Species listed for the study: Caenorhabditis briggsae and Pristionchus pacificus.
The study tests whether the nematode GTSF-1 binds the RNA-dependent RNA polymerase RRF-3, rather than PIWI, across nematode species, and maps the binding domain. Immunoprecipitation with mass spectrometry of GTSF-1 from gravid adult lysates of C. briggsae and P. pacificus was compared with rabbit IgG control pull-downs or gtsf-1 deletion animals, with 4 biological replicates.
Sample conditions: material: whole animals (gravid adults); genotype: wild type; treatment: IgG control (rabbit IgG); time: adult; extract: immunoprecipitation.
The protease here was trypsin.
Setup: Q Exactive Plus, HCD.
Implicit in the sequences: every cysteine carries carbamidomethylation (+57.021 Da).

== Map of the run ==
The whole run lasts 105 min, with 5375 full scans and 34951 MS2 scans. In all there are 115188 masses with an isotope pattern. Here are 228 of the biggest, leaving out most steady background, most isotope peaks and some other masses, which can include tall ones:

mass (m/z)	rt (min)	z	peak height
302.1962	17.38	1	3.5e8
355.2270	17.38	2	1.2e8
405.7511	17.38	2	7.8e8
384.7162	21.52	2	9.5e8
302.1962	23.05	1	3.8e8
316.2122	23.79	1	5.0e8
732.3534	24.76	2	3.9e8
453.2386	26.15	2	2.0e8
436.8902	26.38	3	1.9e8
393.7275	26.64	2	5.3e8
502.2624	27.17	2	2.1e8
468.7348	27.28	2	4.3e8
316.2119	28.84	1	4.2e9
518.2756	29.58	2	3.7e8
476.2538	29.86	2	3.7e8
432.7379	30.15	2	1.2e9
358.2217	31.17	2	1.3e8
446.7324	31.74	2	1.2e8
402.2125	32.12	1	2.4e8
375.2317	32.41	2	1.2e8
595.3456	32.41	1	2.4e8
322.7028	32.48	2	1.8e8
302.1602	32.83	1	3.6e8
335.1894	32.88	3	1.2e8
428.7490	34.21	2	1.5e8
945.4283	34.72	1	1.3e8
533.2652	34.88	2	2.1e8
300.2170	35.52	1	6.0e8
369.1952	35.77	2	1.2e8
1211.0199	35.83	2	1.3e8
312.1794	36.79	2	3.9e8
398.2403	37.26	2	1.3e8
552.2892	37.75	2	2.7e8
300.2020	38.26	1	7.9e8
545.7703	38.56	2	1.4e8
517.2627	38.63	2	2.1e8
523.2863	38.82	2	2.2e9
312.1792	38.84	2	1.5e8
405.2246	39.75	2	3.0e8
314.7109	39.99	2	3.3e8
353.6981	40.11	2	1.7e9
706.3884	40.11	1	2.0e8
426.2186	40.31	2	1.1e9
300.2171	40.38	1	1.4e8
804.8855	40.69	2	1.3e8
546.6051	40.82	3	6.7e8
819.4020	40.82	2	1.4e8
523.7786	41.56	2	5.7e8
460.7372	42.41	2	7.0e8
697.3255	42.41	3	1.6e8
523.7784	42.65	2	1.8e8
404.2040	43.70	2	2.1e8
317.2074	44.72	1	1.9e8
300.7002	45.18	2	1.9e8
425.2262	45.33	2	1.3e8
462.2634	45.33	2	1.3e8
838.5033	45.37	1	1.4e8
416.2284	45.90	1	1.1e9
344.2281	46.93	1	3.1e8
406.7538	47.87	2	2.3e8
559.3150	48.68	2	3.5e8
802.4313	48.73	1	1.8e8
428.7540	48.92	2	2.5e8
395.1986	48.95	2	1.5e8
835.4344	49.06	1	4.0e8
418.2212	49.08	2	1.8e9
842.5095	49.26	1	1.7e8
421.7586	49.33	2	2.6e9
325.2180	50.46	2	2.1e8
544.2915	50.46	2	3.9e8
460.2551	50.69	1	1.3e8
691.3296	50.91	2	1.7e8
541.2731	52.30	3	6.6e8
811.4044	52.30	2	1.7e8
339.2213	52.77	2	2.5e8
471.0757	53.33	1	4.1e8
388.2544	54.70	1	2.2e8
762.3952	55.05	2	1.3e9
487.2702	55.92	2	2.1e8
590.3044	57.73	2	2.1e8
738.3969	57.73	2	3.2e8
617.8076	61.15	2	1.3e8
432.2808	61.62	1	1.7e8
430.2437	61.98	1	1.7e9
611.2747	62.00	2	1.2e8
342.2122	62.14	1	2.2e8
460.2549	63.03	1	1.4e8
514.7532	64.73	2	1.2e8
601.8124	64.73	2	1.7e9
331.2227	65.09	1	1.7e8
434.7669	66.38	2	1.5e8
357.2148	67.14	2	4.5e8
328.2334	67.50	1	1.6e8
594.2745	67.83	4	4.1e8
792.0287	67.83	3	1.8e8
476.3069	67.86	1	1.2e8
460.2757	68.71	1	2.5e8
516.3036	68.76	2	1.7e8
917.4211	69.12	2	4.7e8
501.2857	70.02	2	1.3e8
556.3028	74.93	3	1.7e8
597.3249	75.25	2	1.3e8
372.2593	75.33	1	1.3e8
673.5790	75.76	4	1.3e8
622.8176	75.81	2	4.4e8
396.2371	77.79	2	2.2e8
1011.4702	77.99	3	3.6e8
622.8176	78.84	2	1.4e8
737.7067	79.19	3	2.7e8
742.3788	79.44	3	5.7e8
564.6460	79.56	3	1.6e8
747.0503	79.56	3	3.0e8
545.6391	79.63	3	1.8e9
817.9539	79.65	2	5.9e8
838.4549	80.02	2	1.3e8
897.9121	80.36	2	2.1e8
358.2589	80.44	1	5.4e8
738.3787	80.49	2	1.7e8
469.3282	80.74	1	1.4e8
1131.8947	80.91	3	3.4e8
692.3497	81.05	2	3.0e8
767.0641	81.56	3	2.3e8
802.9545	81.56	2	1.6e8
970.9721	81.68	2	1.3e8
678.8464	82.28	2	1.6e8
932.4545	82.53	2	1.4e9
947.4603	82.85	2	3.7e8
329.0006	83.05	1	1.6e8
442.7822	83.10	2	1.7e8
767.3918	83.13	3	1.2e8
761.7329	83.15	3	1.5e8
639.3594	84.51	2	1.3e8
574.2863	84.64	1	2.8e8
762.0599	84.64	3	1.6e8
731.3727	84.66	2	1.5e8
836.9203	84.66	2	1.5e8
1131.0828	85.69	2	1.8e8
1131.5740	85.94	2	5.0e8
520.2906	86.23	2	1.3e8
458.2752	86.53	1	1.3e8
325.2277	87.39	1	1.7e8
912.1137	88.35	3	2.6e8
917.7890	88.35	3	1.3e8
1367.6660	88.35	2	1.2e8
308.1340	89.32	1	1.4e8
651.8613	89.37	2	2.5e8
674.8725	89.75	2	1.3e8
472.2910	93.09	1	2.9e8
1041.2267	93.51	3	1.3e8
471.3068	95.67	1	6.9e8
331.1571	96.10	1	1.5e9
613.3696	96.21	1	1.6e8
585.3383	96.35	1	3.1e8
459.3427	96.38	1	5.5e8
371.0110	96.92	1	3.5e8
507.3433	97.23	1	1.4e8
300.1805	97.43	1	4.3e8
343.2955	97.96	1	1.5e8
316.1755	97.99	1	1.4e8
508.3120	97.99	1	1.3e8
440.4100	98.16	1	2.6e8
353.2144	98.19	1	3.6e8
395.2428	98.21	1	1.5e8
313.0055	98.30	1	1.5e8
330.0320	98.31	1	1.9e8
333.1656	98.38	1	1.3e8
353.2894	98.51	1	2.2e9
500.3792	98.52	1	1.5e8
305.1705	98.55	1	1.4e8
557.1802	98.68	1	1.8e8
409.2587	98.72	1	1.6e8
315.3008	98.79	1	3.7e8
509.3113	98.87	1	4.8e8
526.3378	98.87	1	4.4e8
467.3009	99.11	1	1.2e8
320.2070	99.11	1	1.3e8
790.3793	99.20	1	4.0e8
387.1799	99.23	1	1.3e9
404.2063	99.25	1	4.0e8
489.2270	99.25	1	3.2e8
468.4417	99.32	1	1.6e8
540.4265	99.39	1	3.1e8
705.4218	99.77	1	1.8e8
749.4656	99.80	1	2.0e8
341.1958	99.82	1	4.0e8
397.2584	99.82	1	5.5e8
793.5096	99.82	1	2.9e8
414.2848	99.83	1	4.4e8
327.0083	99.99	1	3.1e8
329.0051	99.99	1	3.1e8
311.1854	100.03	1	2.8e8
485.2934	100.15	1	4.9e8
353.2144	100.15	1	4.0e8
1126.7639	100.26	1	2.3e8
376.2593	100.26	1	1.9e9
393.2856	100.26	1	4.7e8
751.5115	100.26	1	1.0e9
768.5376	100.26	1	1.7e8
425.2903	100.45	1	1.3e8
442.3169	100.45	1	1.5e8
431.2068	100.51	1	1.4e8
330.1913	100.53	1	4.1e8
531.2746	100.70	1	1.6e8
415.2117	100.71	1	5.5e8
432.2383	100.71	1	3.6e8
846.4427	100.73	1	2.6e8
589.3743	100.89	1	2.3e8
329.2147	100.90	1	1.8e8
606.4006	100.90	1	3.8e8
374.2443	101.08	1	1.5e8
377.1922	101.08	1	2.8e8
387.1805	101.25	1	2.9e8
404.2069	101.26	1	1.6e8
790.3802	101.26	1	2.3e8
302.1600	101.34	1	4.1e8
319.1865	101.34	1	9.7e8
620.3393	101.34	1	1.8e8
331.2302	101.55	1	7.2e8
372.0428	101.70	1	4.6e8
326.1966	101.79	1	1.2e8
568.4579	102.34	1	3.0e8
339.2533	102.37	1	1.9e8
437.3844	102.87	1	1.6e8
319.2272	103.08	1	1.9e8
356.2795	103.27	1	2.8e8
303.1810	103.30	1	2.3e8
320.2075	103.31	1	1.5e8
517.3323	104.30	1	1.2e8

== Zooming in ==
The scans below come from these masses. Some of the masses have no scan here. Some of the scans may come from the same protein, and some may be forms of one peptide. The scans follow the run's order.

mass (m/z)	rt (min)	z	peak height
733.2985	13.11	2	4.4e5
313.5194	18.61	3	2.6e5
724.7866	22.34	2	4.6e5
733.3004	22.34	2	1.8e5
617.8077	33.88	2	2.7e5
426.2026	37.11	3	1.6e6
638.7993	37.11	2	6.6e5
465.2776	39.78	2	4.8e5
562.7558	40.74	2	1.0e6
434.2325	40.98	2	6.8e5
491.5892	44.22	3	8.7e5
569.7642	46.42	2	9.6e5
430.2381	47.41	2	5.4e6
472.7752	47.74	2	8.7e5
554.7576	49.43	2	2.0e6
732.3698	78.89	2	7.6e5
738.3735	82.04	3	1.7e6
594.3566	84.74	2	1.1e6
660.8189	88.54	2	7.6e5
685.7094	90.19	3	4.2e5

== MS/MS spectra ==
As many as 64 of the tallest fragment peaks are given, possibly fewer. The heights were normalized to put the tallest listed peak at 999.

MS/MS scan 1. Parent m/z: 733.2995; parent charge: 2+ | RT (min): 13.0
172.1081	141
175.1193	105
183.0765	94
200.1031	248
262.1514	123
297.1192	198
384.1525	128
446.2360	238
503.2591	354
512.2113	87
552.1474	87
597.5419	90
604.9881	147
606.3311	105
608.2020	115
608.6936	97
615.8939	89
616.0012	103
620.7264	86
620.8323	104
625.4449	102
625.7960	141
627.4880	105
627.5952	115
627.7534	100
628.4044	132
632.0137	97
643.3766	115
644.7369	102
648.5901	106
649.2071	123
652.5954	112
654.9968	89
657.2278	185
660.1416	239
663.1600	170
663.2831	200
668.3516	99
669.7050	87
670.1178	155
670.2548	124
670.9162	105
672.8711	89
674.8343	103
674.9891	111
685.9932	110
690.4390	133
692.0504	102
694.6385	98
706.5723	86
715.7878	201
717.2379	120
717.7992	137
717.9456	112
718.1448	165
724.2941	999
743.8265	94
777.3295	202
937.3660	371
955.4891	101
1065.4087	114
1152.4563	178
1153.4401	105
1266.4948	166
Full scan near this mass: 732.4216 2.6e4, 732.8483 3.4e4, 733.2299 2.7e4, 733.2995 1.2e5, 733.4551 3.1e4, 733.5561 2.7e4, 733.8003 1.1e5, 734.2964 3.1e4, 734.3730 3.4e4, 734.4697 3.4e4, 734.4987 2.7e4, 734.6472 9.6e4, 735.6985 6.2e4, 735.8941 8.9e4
Sequence: QANSQCNCGPSSR
Conf.: 0.99
Assigned peaks:
a2: 172.1081
y1: 175.1193
b2-NH3: 183.0765
b2: 200.1031
y2: 262.1514
b3-NH3: 297.1192
b4-NH3: 384.1525
y4: 446.2360
y5: 503.2591
b5-NH3: 512.2113
y6: 663.2831
precursor-H2O 2+: 724.2941
y7: 777.3295
y8: 937.3660
y9: 1065.4087
y10: 1152.4563
y11: 1266.4948

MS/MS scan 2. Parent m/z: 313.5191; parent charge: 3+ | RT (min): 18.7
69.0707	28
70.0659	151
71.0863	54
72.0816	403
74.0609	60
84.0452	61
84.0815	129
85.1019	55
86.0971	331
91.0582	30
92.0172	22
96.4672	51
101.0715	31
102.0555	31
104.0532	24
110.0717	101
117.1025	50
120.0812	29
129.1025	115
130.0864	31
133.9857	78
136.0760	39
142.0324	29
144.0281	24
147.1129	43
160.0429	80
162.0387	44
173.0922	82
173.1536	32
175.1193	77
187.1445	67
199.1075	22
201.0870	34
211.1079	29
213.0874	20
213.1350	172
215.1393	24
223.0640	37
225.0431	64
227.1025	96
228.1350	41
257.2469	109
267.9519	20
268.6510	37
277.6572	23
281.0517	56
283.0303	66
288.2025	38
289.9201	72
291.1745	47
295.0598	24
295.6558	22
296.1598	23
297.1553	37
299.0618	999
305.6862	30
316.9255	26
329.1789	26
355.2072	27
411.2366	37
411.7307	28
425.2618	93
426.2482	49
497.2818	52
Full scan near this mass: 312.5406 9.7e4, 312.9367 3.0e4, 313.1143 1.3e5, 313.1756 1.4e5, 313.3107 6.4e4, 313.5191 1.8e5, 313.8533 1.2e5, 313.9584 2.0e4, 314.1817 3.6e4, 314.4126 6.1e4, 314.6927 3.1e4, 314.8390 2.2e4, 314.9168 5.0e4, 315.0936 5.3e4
Sequence: VQTLAAAHK
Conf.: 0.70
Assigned peaks:
immonium V: 72.0816
y1 2+: 74.0609
immonium Q-NH3: 84.0452
immonium K-NH3: 84.0815
immonium L/I: 86.0971
immonium Q: 101.0715
immonium H: 110.0717
y1-H2O: 129.1025
y1-NH3: 130.0864
y1: 147.1129
b2-NH3: 211.1079
b2: 228.1350
y6 2+: 305.6862
b3: 329.1789
y3: 355.2072
y8-H2O 2+: 411.2366
y8-NH3 2+: 411.7307
y4: 426.2482
y5: 497.2818

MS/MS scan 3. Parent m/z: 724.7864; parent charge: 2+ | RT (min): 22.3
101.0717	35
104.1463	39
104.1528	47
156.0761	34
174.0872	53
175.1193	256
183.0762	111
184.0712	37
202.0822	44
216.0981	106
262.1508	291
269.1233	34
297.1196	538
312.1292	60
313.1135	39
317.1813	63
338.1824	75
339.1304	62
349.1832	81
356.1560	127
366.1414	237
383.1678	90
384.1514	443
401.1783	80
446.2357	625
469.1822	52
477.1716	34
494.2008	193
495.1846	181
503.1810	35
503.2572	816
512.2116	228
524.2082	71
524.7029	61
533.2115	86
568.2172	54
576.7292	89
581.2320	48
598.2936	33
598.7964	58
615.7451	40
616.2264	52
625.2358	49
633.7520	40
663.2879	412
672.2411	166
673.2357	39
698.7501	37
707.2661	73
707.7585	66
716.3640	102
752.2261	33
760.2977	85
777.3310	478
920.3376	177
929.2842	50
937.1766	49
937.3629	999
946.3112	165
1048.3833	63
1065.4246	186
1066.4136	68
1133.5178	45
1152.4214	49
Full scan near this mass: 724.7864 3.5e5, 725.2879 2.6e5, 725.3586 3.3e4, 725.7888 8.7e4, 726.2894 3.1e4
Compared with scan 1, the neutral mass is about 17.03 Da lighter. Shared peaks include that scan's y1, y2, y4, y5, y6, y7, y8 and y9. Moved by the same mass: scan 1's b2 to 183.0762.
Sequence: (-17.03)-QANSQCNCGPSSR
Conf.: 0.99
Assigned peaks:
immonium Q: 101.0717
NS-CO internal: 174.0872
y1: 175.1193
b2: 183.0762
NS-H2O internal: 184.0712
NS internal: 202.0822
SQ internal: 216.0981
y2: 262.1508
a3: 269.1233
b3: 297.1196
y3: 349.1832
a4: 356.1560
b4-H2O: 366.1414
b4: 384.1514
ANSQ internal: 401.1783
y4: 446.2357
y8 2+: 469.1822
b5-H2O: 494.2008
b5-NH3: 495.1846
y5: 503.2572
b5: 512.2116
y9-H2O 2+: 524.2082
y9-NH3 2+: 524.7029
y9 2+: 533.2115
y10-NH3 2+: 568.2172
y10 2+: 576.7292
y11-NH3 2+: 625.2358
y11 2+: 633.7520
y6: 663.2879
b6: 672.2411
y7-NH3: 760.2977
y7: 777.3310
y8-NH3: 920.3376
b8-NH3: 929.2842
y8: 937.3629
b8: 946.3112
y9: 1065.4246

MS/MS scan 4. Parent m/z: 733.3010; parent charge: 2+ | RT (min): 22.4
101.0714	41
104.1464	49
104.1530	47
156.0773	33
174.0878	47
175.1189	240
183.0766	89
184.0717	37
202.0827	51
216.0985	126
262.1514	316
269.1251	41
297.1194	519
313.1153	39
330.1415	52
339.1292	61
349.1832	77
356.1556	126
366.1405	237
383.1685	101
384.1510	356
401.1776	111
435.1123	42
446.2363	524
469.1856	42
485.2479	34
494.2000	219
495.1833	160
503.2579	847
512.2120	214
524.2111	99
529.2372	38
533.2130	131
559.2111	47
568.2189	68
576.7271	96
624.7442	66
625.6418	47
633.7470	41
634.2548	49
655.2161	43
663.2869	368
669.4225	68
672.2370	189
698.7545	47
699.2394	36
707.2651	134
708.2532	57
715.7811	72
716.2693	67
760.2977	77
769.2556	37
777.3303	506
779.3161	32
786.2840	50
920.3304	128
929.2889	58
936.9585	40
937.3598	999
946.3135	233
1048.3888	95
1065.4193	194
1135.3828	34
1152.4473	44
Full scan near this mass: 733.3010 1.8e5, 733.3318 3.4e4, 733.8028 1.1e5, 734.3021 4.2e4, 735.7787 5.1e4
The same precursor as scan 1, but 9 min later. The peaks in common include that scan's y2, y4, y5, y6, y7, y8, y9 and y10.
Sequence: QANSQCNCGPSSR
Conf.: 0.99
Assigned peaks:
a1: 101.0714
NS-CO internal: 174.0878
y1: 175.1189
b2-NH3: 183.0766
NS-H2O internal: 184.0717
NS internal: 202.0827
SQ internal: 216.0985
y2: 262.1514
b3-NH3: 297.1194
NSQ internal: 330.1415
y3: 349.1832
b4-H2O: 383.1685
b4-NH3: 384.1510
b4: 401.1776
CNC internal: 435.1123
y4: 446.2363
y8 2+: 469.1856
y5-H2O: 485.2479
y5: 503.2579
b5-NH3: 512.2120
y9-H2O 2+: 524.2111
b5: 529.2372
y9 2+: 533.2130
y10-NH3 2+: 568.2189
y10 2+: 576.7271
y11-H2O 2+: 624.7442
y11 2+: 633.7470
y6: 663.2869
b6-NH3: 672.2370
y7-NH3: 760.2977
y7: 777.3303
b7-NH3: 786.2840
y8-NH3: 920.3304
y8: 937.3598
b8-NH3: 946.3135
y9-NH3: 1048.3888
y9: 1065.4193
y10: 1152.4473

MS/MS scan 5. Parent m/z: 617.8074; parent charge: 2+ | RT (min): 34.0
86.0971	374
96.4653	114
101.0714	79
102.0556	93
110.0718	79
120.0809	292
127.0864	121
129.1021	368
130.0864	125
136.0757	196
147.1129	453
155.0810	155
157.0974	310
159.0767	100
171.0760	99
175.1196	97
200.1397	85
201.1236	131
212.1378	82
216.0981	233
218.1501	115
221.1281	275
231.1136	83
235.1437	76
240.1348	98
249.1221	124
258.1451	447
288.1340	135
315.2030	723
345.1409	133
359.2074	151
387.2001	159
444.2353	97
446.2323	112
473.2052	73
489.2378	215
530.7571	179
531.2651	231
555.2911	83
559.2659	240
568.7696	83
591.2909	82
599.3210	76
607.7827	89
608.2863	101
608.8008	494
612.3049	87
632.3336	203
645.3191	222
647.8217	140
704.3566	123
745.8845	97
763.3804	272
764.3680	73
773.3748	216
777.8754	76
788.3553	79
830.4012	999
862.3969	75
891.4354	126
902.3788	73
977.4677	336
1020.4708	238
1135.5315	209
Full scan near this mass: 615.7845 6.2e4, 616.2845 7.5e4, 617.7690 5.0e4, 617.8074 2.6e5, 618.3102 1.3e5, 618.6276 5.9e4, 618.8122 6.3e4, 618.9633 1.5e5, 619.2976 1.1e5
Sequence: VGTFGQNSEPAK
Conf.: 0.99
Assigned peaks:
immonium Q: 101.0714
immonium E: 102.0556
immonium F: 120.0809
a2: 129.1021
y1-NH3: 130.0864
y1: 147.1129
b2: 157.0974
GT internal: 159.0767
y2-H2O: 200.1397
y2-NH3: 201.1236
y2: 218.1501
TF-CO internal: 221.1281
TF-H2O internal: 231.1136
b3-H2O: 240.1348
TF internal: 249.1221
b3: 258.1451
y3: 315.2030
y9 2+: 489.2378
y10-H2O 2+: 530.7571
y11-H2O 2+: 559.2659
precursor-H2O 2+: 608.8008
y6: 645.3191
y7: 773.3748
y8: 830.4012
y9: 977.4677
y11: 1135.5315

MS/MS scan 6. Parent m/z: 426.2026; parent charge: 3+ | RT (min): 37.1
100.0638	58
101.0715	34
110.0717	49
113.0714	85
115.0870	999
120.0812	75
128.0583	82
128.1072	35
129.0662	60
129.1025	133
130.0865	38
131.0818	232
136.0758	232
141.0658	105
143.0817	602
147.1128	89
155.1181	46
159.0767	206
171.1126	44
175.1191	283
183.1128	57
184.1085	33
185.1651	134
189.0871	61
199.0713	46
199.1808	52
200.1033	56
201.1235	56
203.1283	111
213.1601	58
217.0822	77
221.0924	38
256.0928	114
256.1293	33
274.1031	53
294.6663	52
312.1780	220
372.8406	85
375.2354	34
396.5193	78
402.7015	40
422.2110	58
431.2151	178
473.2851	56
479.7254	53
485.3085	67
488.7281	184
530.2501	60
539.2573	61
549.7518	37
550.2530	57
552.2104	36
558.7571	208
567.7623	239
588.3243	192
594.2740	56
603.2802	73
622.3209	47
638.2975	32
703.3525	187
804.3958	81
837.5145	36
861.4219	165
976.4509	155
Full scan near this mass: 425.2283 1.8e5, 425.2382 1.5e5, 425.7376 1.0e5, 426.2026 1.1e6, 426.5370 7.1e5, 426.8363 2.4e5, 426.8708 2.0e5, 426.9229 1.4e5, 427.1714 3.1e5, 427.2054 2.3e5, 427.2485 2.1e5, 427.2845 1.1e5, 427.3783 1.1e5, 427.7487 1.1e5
Sequence: AAGTDGTDYLHR
Conf.: 0.99
Assigned peaks:
AG-CO internal: 101.0715
immonium H: 110.0717
a2: 115.0870
AG internal: 129.0662
GT-CO internal: 131.0818
immonium Y: 136.0758
GT-H2O internal: 141.0658
b2: 143.0817
GT internal: 159.0767
y1: 175.1191
TD-CO internal: 189.0871
TD-H2O internal: 199.0713
b3: 200.1033
TD internal: 217.0822
GTD-H2O internal: 256.0928
GTD internal: 274.1031
y4 2+: 294.6663
y2: 312.1780
y6 2+: 402.7015
y7-H2O 2+: 422.2110
y7 2+: 431.2151
y8-H2O 2+: 479.7254
y8 2+: 488.7281
y9-H2O 2+: 530.2501
y9 2+: 539.2573
y10-H2O 2+: 558.7571
y10 2+: 567.7623
y4: 588.3243
y11-H2O 2+: 594.2740
y11 2+: 603.2802
y5: 703.3525
y6: 804.3958
y7: 861.4219
y8: 976.4509

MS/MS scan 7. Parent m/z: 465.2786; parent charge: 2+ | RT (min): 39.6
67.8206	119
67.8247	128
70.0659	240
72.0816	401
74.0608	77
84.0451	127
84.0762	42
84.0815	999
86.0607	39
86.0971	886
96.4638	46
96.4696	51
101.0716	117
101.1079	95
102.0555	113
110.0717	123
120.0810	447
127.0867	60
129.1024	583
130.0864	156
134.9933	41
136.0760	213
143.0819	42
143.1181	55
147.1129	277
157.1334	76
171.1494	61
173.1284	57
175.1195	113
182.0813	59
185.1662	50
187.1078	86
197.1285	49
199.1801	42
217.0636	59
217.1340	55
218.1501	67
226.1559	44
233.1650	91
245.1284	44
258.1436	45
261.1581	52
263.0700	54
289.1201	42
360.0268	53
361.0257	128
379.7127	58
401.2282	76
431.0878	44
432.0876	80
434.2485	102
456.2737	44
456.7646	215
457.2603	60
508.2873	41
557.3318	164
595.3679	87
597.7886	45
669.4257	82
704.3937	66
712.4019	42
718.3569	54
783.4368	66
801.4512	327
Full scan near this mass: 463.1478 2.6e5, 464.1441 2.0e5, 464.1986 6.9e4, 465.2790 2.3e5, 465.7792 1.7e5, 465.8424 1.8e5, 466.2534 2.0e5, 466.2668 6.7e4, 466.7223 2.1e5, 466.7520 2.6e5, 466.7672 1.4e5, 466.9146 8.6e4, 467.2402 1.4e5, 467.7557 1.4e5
Sequence: KPFPEIAK
Conf.: 0.98
Assigned peaks:
immonium P: 70.0659
immonium E-H2O: 84.0451
immonium K-NH3: 84.0815
immonium L/I: 86.0971
a1: 101.1079
immonium E: 102.0555
immonium F: 120.0810
y1-H2O: 129.1024
y1-NH3: 130.0864
y1: 147.1129
y2: 218.1501
b2: 226.1559
y7 2+: 401.2282
precursor-H2O 2+: 456.2737
precursor-NH3 2+: 456.7646
y5: 557.3318
y6: 704.3937
b6: 712.4019
b7: 783.4368
y7: 801.4512

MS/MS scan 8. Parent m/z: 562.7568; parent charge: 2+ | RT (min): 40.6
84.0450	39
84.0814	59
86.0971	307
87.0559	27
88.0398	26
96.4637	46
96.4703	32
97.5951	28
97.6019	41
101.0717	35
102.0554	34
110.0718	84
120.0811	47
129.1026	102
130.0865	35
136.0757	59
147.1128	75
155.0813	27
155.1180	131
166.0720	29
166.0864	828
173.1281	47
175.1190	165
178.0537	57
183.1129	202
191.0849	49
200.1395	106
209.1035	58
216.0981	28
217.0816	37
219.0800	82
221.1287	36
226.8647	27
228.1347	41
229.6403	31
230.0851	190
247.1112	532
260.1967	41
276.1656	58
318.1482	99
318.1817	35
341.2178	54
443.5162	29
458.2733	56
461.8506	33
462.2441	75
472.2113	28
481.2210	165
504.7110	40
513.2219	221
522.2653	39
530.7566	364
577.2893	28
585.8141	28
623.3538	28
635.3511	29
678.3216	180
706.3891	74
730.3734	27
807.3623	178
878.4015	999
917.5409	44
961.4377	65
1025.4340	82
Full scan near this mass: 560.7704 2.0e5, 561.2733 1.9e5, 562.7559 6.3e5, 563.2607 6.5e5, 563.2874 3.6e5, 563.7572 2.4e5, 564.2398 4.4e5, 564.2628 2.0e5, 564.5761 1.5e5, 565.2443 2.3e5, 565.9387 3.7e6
Sequence: VM(+15.99)AEDTWTR
Conf.: 0.99
Assigned peaks:
immonium E-H2O: 84.0450
immonium D: 88.0398
immonium E: 102.0554
y1: 175.1190
b2-CH4SO: 183.1129
b2: 247.1112
y2: 276.1656
b3: 318.1482
y3: 462.2441
y8-CH4SO 2+: 481.2210
y8-NH3 2+: 504.7110
y8 2+: 513.2219
precursor-CH4SO 2+: 530.7566
y5: 678.3216
y6: 807.3623
y7: 878.4015
y8-CH4SO: 961.4377
y8: 1025.4340

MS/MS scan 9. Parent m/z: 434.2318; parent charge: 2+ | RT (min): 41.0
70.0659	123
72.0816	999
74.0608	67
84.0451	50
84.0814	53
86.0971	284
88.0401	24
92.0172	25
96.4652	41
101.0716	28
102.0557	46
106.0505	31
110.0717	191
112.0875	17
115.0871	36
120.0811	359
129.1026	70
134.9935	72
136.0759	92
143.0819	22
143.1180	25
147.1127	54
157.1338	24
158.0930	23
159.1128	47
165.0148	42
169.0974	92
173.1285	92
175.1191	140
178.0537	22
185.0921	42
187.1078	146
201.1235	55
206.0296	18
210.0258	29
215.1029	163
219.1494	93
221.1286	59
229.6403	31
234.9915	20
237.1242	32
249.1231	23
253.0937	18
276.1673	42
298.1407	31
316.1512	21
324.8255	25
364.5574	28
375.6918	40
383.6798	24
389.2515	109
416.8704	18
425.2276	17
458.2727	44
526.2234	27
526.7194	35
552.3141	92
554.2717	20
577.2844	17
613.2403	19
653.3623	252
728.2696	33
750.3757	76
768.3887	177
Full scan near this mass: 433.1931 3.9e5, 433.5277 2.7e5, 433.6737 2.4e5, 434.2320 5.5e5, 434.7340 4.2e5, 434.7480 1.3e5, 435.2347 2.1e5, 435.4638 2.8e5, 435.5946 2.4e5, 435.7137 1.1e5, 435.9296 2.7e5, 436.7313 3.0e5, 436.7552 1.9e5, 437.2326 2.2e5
Sequence: VDTYLTR
Conf.: 0.99
Assigned peaks:
immonium V: 72.0816
immonium T: 74.0608
immonium L/I: 86.0971
immonium D: 88.0401
immonium R-NH3: 112.0875
immonium Y: 136.0759
y1-NH3: 158.0930
y1: 175.1191
a2: 187.1078
b2: 215.1029
y2: 276.1673
b3-H2O: 298.1407
b3: 316.1512
y6-H2O 2+: 375.6918
y3: 389.2515
precursor-H2O 2+: 425.2276
y4: 552.3141
y5: 653.3623
y6-H2O: 750.3757
y6: 768.3887

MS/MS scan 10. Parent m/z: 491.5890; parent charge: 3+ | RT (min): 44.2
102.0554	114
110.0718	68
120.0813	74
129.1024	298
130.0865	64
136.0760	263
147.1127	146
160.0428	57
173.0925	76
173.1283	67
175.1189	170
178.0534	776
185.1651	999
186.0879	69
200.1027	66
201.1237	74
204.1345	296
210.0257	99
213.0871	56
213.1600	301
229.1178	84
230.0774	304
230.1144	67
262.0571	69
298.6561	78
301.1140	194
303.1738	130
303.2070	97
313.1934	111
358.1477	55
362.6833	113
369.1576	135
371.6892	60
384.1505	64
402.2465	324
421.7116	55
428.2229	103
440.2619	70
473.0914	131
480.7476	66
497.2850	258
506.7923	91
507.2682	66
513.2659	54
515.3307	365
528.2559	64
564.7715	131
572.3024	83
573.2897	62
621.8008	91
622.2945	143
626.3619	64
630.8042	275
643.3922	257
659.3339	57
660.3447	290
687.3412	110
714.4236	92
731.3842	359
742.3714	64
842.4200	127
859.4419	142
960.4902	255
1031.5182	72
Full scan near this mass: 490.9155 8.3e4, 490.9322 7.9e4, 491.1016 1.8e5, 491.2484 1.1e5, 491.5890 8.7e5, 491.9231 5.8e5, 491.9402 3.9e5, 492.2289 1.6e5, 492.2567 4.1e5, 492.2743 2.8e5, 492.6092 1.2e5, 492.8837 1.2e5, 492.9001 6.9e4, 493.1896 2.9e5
Sequence: VLDNATQAYGHVGK
Conf.: 0.99
Assigned peaks:
immonium H: 110.0718
y1-H2O: 129.1024
y1-NH3: 130.0865
immonium Y: 136.0760
y1: 147.1127
AT internal: 173.0925
a2: 185.1651
NA internal: 186.0879
QA internal: 200.1027
LD-CO internal: 201.1237
y2: 204.1345
b2: 213.1600
LD internal: 229.1178
DN internal: 230.0774
TQ internal: 230.1144
DNA internal: 301.1140
y3: 303.2070
y8-NH3 2+: 421.7116
y4: 440.2619
y9 2+: 480.7476
y5: 497.2850
y10-H2O 2+: 507.2682
b5: 513.2659
y11-NH3 2+: 564.7715
y11 2+: 573.2897
y12-H2O 2+: 621.8008
y12-NH3 2+: 622.2945
y12 2+: 630.8042
y6: 660.3447
y13 2+: 687.3412
y7: 731.3842
b7: 742.3714
y8-NH3: 842.4200
y8: 859.4419
y9: 960.4902
y10: 1031.5182
Looks chimeric with: AKDVASSTAQLVQR, charge 3, m/z 491.94; its peaks: y1 175.1189, y3 402.2465, y4 515.3307, b6 572.3024, y5 643.3922, b7 659.3339, y6 714.4236

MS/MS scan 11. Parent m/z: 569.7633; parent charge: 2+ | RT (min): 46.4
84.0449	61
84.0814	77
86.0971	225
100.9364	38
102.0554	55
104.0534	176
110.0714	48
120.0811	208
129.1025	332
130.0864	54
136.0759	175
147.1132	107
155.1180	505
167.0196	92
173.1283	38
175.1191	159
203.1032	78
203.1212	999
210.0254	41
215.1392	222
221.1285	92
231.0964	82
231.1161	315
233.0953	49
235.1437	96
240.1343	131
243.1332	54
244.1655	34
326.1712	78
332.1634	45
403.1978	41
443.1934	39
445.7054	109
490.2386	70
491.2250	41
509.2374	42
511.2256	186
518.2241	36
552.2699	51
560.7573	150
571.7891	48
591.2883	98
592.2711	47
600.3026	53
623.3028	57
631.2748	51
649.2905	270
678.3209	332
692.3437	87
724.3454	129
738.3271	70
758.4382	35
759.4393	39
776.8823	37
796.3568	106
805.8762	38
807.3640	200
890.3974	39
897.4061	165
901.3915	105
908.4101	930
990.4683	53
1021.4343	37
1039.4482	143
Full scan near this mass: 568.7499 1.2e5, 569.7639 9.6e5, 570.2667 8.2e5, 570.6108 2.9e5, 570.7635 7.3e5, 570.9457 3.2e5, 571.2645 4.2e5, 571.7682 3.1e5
Sequence: VMTESTWER
Conf.: 0.99
Assigned peaks:
immonium E-H2O: 84.0449
immonium E: 102.0554
immonium M: 104.0534
y1: 175.1191
TE-CO internal: 203.1032
a2: 203.1212
TE internal: 231.0964
b2: 231.1161
MT internal: 233.0953
b3: 332.1634
b4-H2O: 443.1934
y7-H2O 2+: 445.7054
y3: 490.2386
y8-H2O 2+: 511.2256
precursor-H2O 2+: 560.7573
y4: 591.2883
b6-H2O: 631.2748
b6: 649.2905
y5: 678.3209
y6: 807.3640
y7-H2O: 890.3974
y7: 908.4101
y8-H2O: 1021.4343
y8: 1039.4482

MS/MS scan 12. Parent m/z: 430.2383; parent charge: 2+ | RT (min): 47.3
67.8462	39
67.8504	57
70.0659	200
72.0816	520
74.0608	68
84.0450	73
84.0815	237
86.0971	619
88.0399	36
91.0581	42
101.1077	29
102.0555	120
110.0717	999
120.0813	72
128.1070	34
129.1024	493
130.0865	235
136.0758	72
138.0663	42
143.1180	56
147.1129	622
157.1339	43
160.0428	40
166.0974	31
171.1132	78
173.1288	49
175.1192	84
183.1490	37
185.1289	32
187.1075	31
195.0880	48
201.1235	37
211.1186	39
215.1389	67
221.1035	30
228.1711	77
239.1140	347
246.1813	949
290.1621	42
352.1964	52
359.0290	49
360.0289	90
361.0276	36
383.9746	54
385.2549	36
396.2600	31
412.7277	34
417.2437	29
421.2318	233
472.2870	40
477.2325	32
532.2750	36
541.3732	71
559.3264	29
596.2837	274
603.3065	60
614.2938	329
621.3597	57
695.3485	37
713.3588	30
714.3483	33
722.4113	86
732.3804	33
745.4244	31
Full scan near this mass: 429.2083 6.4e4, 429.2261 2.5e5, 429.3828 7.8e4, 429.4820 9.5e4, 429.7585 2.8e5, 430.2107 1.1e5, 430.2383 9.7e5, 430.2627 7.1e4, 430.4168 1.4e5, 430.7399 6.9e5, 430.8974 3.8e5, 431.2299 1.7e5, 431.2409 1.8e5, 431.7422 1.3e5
Sequence: no confident match

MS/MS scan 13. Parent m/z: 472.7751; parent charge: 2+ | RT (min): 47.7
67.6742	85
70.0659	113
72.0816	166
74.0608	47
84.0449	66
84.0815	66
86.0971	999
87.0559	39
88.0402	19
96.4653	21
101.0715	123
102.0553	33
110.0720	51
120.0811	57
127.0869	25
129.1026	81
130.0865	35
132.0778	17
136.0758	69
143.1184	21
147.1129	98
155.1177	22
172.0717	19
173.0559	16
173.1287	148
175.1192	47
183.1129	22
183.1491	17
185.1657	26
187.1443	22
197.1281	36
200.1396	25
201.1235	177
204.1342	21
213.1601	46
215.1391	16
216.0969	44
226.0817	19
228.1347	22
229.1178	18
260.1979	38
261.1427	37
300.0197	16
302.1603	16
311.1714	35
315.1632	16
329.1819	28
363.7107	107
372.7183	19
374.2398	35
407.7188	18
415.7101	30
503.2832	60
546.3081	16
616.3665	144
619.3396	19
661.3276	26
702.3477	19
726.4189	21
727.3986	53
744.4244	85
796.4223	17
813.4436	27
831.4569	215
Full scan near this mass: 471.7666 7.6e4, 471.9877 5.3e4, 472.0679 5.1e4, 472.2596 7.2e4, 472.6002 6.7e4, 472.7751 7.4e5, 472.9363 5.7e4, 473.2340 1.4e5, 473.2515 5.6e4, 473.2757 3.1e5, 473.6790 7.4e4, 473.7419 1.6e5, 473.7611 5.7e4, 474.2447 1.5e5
Sequence: LSQLENLK
Conf.: 0.99
Assigned peaks:
immonium E-H2O: 84.0449
immonium K-NH3: 84.0815
immonium L/I: 86.0971
immonium N: 87.0559
immonium Q: 101.0715
immonium E: 102.0553
y1-H2O: 129.1026
y1-NH3: 130.0865
y1: 147.1129
a2: 173.1287
b2-H2O: 183.1129
NL-CO internal: 200.1396
b2: 201.1235
SQ internal: 216.0969
NL internal: 228.1347
y2: 260.1979
b3-H2O: 311.1714
b3: 329.1819
y6-H2O 2+: 363.7107
y6 2+: 372.7183
y3: 374.2398
y7-NH3 2+: 407.7188
y4: 503.2832
y5: 616.3665
y6-H2O: 726.4189
y6-NH3: 727.3986
y6: 744.4244
y7-H2O: 813.4436
y7: 831.4569

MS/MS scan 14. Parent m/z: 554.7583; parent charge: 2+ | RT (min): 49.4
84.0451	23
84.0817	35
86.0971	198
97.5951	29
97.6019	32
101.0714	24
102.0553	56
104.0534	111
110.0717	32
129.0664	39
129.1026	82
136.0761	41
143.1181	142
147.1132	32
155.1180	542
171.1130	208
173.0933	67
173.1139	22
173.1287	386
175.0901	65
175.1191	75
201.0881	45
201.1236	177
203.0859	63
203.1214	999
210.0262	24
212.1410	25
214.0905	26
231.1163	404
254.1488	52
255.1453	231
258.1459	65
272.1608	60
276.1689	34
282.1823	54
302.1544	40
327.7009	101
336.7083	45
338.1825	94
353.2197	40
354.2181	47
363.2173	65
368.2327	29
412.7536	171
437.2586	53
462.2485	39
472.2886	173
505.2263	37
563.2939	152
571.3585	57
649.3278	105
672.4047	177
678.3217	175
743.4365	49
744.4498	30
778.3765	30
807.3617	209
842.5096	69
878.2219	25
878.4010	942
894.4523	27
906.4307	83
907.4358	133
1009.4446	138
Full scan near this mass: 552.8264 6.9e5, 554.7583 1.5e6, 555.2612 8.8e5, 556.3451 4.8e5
Against scan 8, this peptide measures about 16.00 Da lighter. Recurring here: scan 8's y1, y2, y3, y5, y6 and y7. Moved by the same mass, divided by the ion's charge: that scan's b2 to 231.1163, b3 to 302.1544, y8 to 1009.4446, y8 2+ to 505.2263.
Sequence: VMAEDTWTR
Conf.: 0.99
Assigned peaks:
immonium E-H2O: 84.0451
immonium E: 102.0553
immonium M: 104.0534
AE-CO internal: 173.0933
MA-CO internal: 175.0901
y1: 175.1191
AE internal: 201.0881
MA internal: 203.0859
a2: 203.1214
b2: 231.1163
y2: 276.1689
b3: 302.1544
y3: 462.2485
y8 2+: 505.2263
y4: 563.2939
y5: 678.3217
y6: 807.3617
y7: 878.4010
y8: 1009.4446

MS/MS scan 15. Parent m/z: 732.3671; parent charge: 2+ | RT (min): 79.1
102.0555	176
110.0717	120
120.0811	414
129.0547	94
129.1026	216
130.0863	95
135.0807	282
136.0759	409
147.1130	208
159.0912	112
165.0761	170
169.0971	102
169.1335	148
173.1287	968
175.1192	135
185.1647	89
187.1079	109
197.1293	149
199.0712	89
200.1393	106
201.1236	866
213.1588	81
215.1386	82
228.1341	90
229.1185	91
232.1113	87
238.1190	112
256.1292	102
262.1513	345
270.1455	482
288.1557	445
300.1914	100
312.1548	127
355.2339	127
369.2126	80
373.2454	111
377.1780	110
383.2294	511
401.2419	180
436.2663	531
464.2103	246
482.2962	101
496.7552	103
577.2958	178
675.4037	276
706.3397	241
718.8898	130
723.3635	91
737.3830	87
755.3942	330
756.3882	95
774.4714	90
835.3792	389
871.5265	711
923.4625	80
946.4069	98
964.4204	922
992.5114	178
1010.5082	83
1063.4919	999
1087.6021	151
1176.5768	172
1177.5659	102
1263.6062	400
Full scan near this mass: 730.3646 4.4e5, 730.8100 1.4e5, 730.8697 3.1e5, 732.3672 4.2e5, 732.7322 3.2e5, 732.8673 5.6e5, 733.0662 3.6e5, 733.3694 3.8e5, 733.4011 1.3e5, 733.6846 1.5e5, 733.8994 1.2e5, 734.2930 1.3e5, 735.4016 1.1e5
Sequence: SLSIVEEELSDSR
Conf.: 0.99
Assigned peaks:
immonium E: 102.0555
a2: 173.1287
y1: 175.1192
IV-CO internal: 185.1647
b2: 201.1236
IV internal: 213.1588
VE internal: 229.1185
y2: 262.1513
b3-H2O: 270.1455
b3: 288.1557
SIV internal: 300.1914
a4: 373.2454
y3: 377.1780
b4-H2O: 383.2294
b4: 401.2419
y4: 464.2103
b5-H2O: 482.2962
y5: 577.2958
y6: 706.3397
precursor-H2O 2+: 723.3635
y7: 835.3792
y8-H2O: 946.4069
y8: 964.4204
y9: 1063.4919
y10: 1176.5768
y11: 1263.6062

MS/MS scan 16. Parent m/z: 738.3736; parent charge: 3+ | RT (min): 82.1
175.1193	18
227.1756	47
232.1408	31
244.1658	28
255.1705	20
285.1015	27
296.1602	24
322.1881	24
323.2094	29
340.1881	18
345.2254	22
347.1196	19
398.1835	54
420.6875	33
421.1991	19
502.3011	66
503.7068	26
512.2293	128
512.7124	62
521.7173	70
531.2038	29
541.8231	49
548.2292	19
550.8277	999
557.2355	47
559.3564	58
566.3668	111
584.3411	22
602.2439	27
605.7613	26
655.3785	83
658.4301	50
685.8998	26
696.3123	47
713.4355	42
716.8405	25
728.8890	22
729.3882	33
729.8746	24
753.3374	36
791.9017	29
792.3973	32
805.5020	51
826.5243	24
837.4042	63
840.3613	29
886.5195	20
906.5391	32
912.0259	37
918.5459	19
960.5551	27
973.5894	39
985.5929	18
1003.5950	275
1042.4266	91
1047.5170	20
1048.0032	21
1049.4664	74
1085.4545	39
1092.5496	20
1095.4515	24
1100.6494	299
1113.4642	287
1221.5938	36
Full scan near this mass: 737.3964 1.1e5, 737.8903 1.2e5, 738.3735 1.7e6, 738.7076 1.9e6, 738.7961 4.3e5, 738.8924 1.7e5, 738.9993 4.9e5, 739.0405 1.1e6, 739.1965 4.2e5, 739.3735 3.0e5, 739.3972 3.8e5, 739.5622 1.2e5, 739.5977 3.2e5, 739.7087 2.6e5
Sequence: M(+15.99)HINPSGSSDAPPTFVTLLGR
Conf.: 0.99
Assigned peaks:
y1: 175.1193
LL internal: 227.1756
y2: 232.1408
b2: 285.1015
PPT internal: 296.1602
y3: 345.2254
GSSD internal: 347.1196
b3: 398.1835
b8 2+: 420.6875
y9 2+: 502.3011
b4: 512.2293
b10-H2O 2+: 512.7124
b10 2+: 521.7173
PSGSSD internal: 531.2038
y10-H2O 2+: 541.8231
b11-H2O 2+: 548.2292
y10 2+: 550.8277
b11 2+: 557.2355
y5: 559.3564
b12 2+: 605.7613
y6: 658.4301
b6: 696.3123
b7: 753.3374
y7: 805.5020
b8: 840.3613
y8: 906.5391
y9-H2O: 985.5929
y9: 1003.5950
b10: 1042.4266
b11-CH4SO: 1049.4664
b11-H2O: 1095.4515
y10: 1100.6494
b11: 1113.4642

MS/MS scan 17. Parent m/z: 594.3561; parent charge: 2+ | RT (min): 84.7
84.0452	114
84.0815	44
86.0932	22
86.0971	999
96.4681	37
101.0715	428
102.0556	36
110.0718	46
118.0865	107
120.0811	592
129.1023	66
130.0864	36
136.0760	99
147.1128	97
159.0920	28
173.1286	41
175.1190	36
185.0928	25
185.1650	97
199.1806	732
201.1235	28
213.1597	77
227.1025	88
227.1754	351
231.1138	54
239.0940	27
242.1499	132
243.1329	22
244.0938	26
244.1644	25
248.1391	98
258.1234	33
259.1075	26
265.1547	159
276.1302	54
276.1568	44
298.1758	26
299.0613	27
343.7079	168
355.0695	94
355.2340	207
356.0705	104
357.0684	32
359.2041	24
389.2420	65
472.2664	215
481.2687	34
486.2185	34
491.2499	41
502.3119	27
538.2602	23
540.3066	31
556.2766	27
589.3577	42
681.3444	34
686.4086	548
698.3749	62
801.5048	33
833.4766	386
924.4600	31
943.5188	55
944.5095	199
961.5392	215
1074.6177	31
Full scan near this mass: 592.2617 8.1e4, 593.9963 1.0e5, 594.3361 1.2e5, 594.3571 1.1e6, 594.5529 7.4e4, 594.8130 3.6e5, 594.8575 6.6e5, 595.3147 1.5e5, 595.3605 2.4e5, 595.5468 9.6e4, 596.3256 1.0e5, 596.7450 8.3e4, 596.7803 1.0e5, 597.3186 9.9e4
Sequence: LLQFPSIIEK
Conf.: 0.99
Assigned peaks:
immonium E-H2O: 84.0452
immonium K-NH3: 84.0815
immonium L/I: 86.0971
immonium Q: 101.0715
immonium E: 102.0556
immonium F: 120.0811
y1-H2O: 129.1023
y1-NH3: 130.0864
y1: 147.1128
SI-CO internal: 173.1286
PS internal: 185.0928
a2: 199.1806
SI internal: 201.1235
b2: 227.1754
LQ internal: 242.1499
IE internal: 243.1329
y2: 276.1568
PSI internal: 298.1758
y6 2+: 343.7079
b3: 355.2340
y3: 389.2420
y8-H2O 2+: 472.2664
y8 2+: 481.2687
PSIIE internal: 540.3066
y5: 589.3577
y6: 686.4086
y7: 833.4766
y8-H2O: 943.5188
y8-NH3: 944.5095
y8: 961.5392
y9: 1074.6177

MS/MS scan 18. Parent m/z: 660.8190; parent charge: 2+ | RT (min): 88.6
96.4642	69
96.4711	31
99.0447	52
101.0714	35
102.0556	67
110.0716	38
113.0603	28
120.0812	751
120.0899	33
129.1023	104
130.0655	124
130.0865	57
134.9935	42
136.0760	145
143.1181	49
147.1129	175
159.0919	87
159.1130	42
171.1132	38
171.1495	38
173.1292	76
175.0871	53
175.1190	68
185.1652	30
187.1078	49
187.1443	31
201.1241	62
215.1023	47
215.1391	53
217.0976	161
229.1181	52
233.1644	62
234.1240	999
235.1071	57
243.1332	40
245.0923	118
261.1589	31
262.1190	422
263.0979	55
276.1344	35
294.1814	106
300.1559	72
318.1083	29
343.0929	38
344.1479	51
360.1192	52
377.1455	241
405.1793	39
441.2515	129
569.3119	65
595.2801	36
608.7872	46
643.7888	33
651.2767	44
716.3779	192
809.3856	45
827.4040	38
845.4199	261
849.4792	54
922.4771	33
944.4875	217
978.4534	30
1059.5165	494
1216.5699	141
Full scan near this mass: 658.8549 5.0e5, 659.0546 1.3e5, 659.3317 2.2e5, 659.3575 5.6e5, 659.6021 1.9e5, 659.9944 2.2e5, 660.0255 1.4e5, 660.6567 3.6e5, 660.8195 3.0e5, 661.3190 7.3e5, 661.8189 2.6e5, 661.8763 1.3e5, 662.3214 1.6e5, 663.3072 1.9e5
Sequence: NFDVEFQFFK
Conf.: 0.99
Assigned peaks:
immonium Q: 101.0714
immonium E: 102.0556
immonium F: 120.0812
y1-H2O: 129.1023
y1-NH3: 130.0865
y1: 147.1129
DV-CO internal: 187.1078
VE-CO internal: 201.1241
DV internal: 215.1023
VE internal: 229.1181
a2: 234.1240
b2-NH3: 245.0923
b2: 262.1190
FQ internal: 276.1344
y2: 294.1814
DVE internal: 344.1479
b3-NH3: 360.1192
b3: 377.1455
EFQ internal: 405.1793
y3: 441.2515
y4: 569.3119
y9-NH3 2+: 595.2801
y5: 716.3779
y6-H2O: 827.4040
y6: 845.4199
y7: 944.4875
y8: 1059.5165

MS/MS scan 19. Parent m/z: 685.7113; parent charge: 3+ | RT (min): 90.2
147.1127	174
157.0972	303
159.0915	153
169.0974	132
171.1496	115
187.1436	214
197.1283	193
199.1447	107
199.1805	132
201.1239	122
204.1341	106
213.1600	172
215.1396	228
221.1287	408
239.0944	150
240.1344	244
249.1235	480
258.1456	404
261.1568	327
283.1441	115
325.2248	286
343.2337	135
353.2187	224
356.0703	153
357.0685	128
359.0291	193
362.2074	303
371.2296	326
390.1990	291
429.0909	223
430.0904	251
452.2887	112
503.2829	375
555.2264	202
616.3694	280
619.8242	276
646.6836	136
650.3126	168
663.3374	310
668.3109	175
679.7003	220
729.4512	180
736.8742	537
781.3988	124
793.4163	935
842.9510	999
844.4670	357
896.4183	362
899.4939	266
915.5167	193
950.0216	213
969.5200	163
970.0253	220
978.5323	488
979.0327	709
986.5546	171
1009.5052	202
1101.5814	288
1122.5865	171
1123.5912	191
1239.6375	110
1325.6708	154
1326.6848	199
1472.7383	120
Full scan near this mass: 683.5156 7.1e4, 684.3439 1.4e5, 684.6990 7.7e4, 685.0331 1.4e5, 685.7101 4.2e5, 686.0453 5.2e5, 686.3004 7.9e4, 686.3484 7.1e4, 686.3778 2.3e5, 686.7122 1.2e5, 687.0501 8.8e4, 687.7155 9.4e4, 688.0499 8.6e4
Sequence: VGTLVLFSHDAADILLEGGK
Conf.: 0.99
Assigned peaks:
y1: 147.1127
b2: 157.0972
TL-CO internal: 187.1436
TL-H2O internal: 197.1283
y2: 204.1341
LV internal: 213.1600
TL internal: 215.1396
b3-H2O: 240.1344
b3: 258.1456
y3: 261.1568
a4: 343.2337
b4-H2O: 353.2187
b4: 371.2296
y4: 390.1990
b5-H2O: 452.2887
y5: 503.2829
y6: 616.3694
y12 2+: 619.8242
y13 2+: 663.3374
precursor-H2O 3+: 679.7003
y7: 729.4512
y14 2+: 736.8742
y15 2+: 793.4163
y16 2+: 842.9510
y17 2+: 899.4939
y9: 915.5167
y18 2+: 950.0216
y10-NH3: 969.5200
y19 2+: 978.5323
y19 2+ M+1: 979.0327
y10: 986.5546
y11: 1101.5814
b11-H2O: 1122.5865
b11-H2O M+1: 1123.5912
y13: 1325.6708
y13 M+1: 1326.6848
y14: 1472.7383

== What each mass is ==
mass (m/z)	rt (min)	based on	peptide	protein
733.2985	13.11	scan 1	QANSQCNCGPSSR	Collagen (A0A2A6BA24)
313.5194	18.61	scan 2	VQTLAAAHK (uncertain)	Vacuolar protein sorting-associated protein 35 (A0A2A6CJ12), if the peptide is right
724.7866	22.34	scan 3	(-17.03)-QANSQCNCGPSSR	Collagen (A0A2A6BA24)
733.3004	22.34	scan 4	QANSQCNCGPSSR	Collagen (A0A2A6BA24)
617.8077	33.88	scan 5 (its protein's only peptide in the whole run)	VGTFGQNSEPAK	alanine--glyoxylate transaminase (A0A2A6D3G5) (rests on one peptide)
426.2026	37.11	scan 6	AAGTDGTDYLHR	Uncharacterized protein (A0A8R1U3K8)
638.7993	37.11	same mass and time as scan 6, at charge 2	AAGTDGTDYLHR	Uncharacterized protein (A0A8R1U3K8)
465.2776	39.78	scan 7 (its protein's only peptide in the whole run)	KPFPEIAK	Amino acid transporter (A0A8R1U7L5) (rests on one peptide)
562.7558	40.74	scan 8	VM(+15.99)AEDTWTR	Collagen (A0A2A6BA24)
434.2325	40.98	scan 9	VDTYLTR	Vacuolar protein sorting-associated protein 35 (A0A2A6CJ12)
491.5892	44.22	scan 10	VLDNATQAYGHVGK	Vacuolar protein sorting-associated protein 35 (A0A2A6CJ12)
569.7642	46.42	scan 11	VMTESTWER	a variant or close relative of Collagen (A0A2A6BA24)
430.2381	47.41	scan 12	unknown	-
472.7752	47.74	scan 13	LSQLENLK	Vacuolar protein sorting-associated protein 35 (A0A2A6CJ12)
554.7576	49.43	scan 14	VMAEDTWTR	Collagen (A0A2A6BA24)
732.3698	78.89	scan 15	SLSIVEEELSDSR	Vacuolar protein sorting-associated protein 35 (A0A2A6CJ12)
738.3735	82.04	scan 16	M(+15.99)HINPSGSSDAPPTFVTLLGR	Collagen (A0A2A6BA24)
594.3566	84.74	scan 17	LLQFPSIIEK	ATPase ASNA1 homolog (A0A2A6BAP0)
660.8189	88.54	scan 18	NFDVEFQFFK	Uncharacterized protein (A0A8R1U3K8)
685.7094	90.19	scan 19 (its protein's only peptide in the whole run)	VGTLVLFSHDAADILLEGGK	Hyl-1 (A0A2A6BE04) (rests on one peptide)

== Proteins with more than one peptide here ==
- Scans 1, 3, 4, 8, 11, 14 and 16: 4 peptides of Collagen (WBGene00205753, A0A2A6BA24, Pristionchus pacificus) or of its close relatives.
- Scans 6 and 18: 2 peptides of Uncharacterized protein (WBGene00092732, A0A8R1U3K8, Pristionchus pacificus). These scans cover residues 9-20 and 63-72 of its 191 residues.
- Scans 9, 10, 13 and 15: 4 peptides of Vacuolar protein sorting-associated protein 35 (WBGene00114910, A0A2A6CJ12, Pristionchus pacificus). These scans cover residues 221-235, 388-401 and 601-613 of its 780 residues. Scan 2 may belong here too.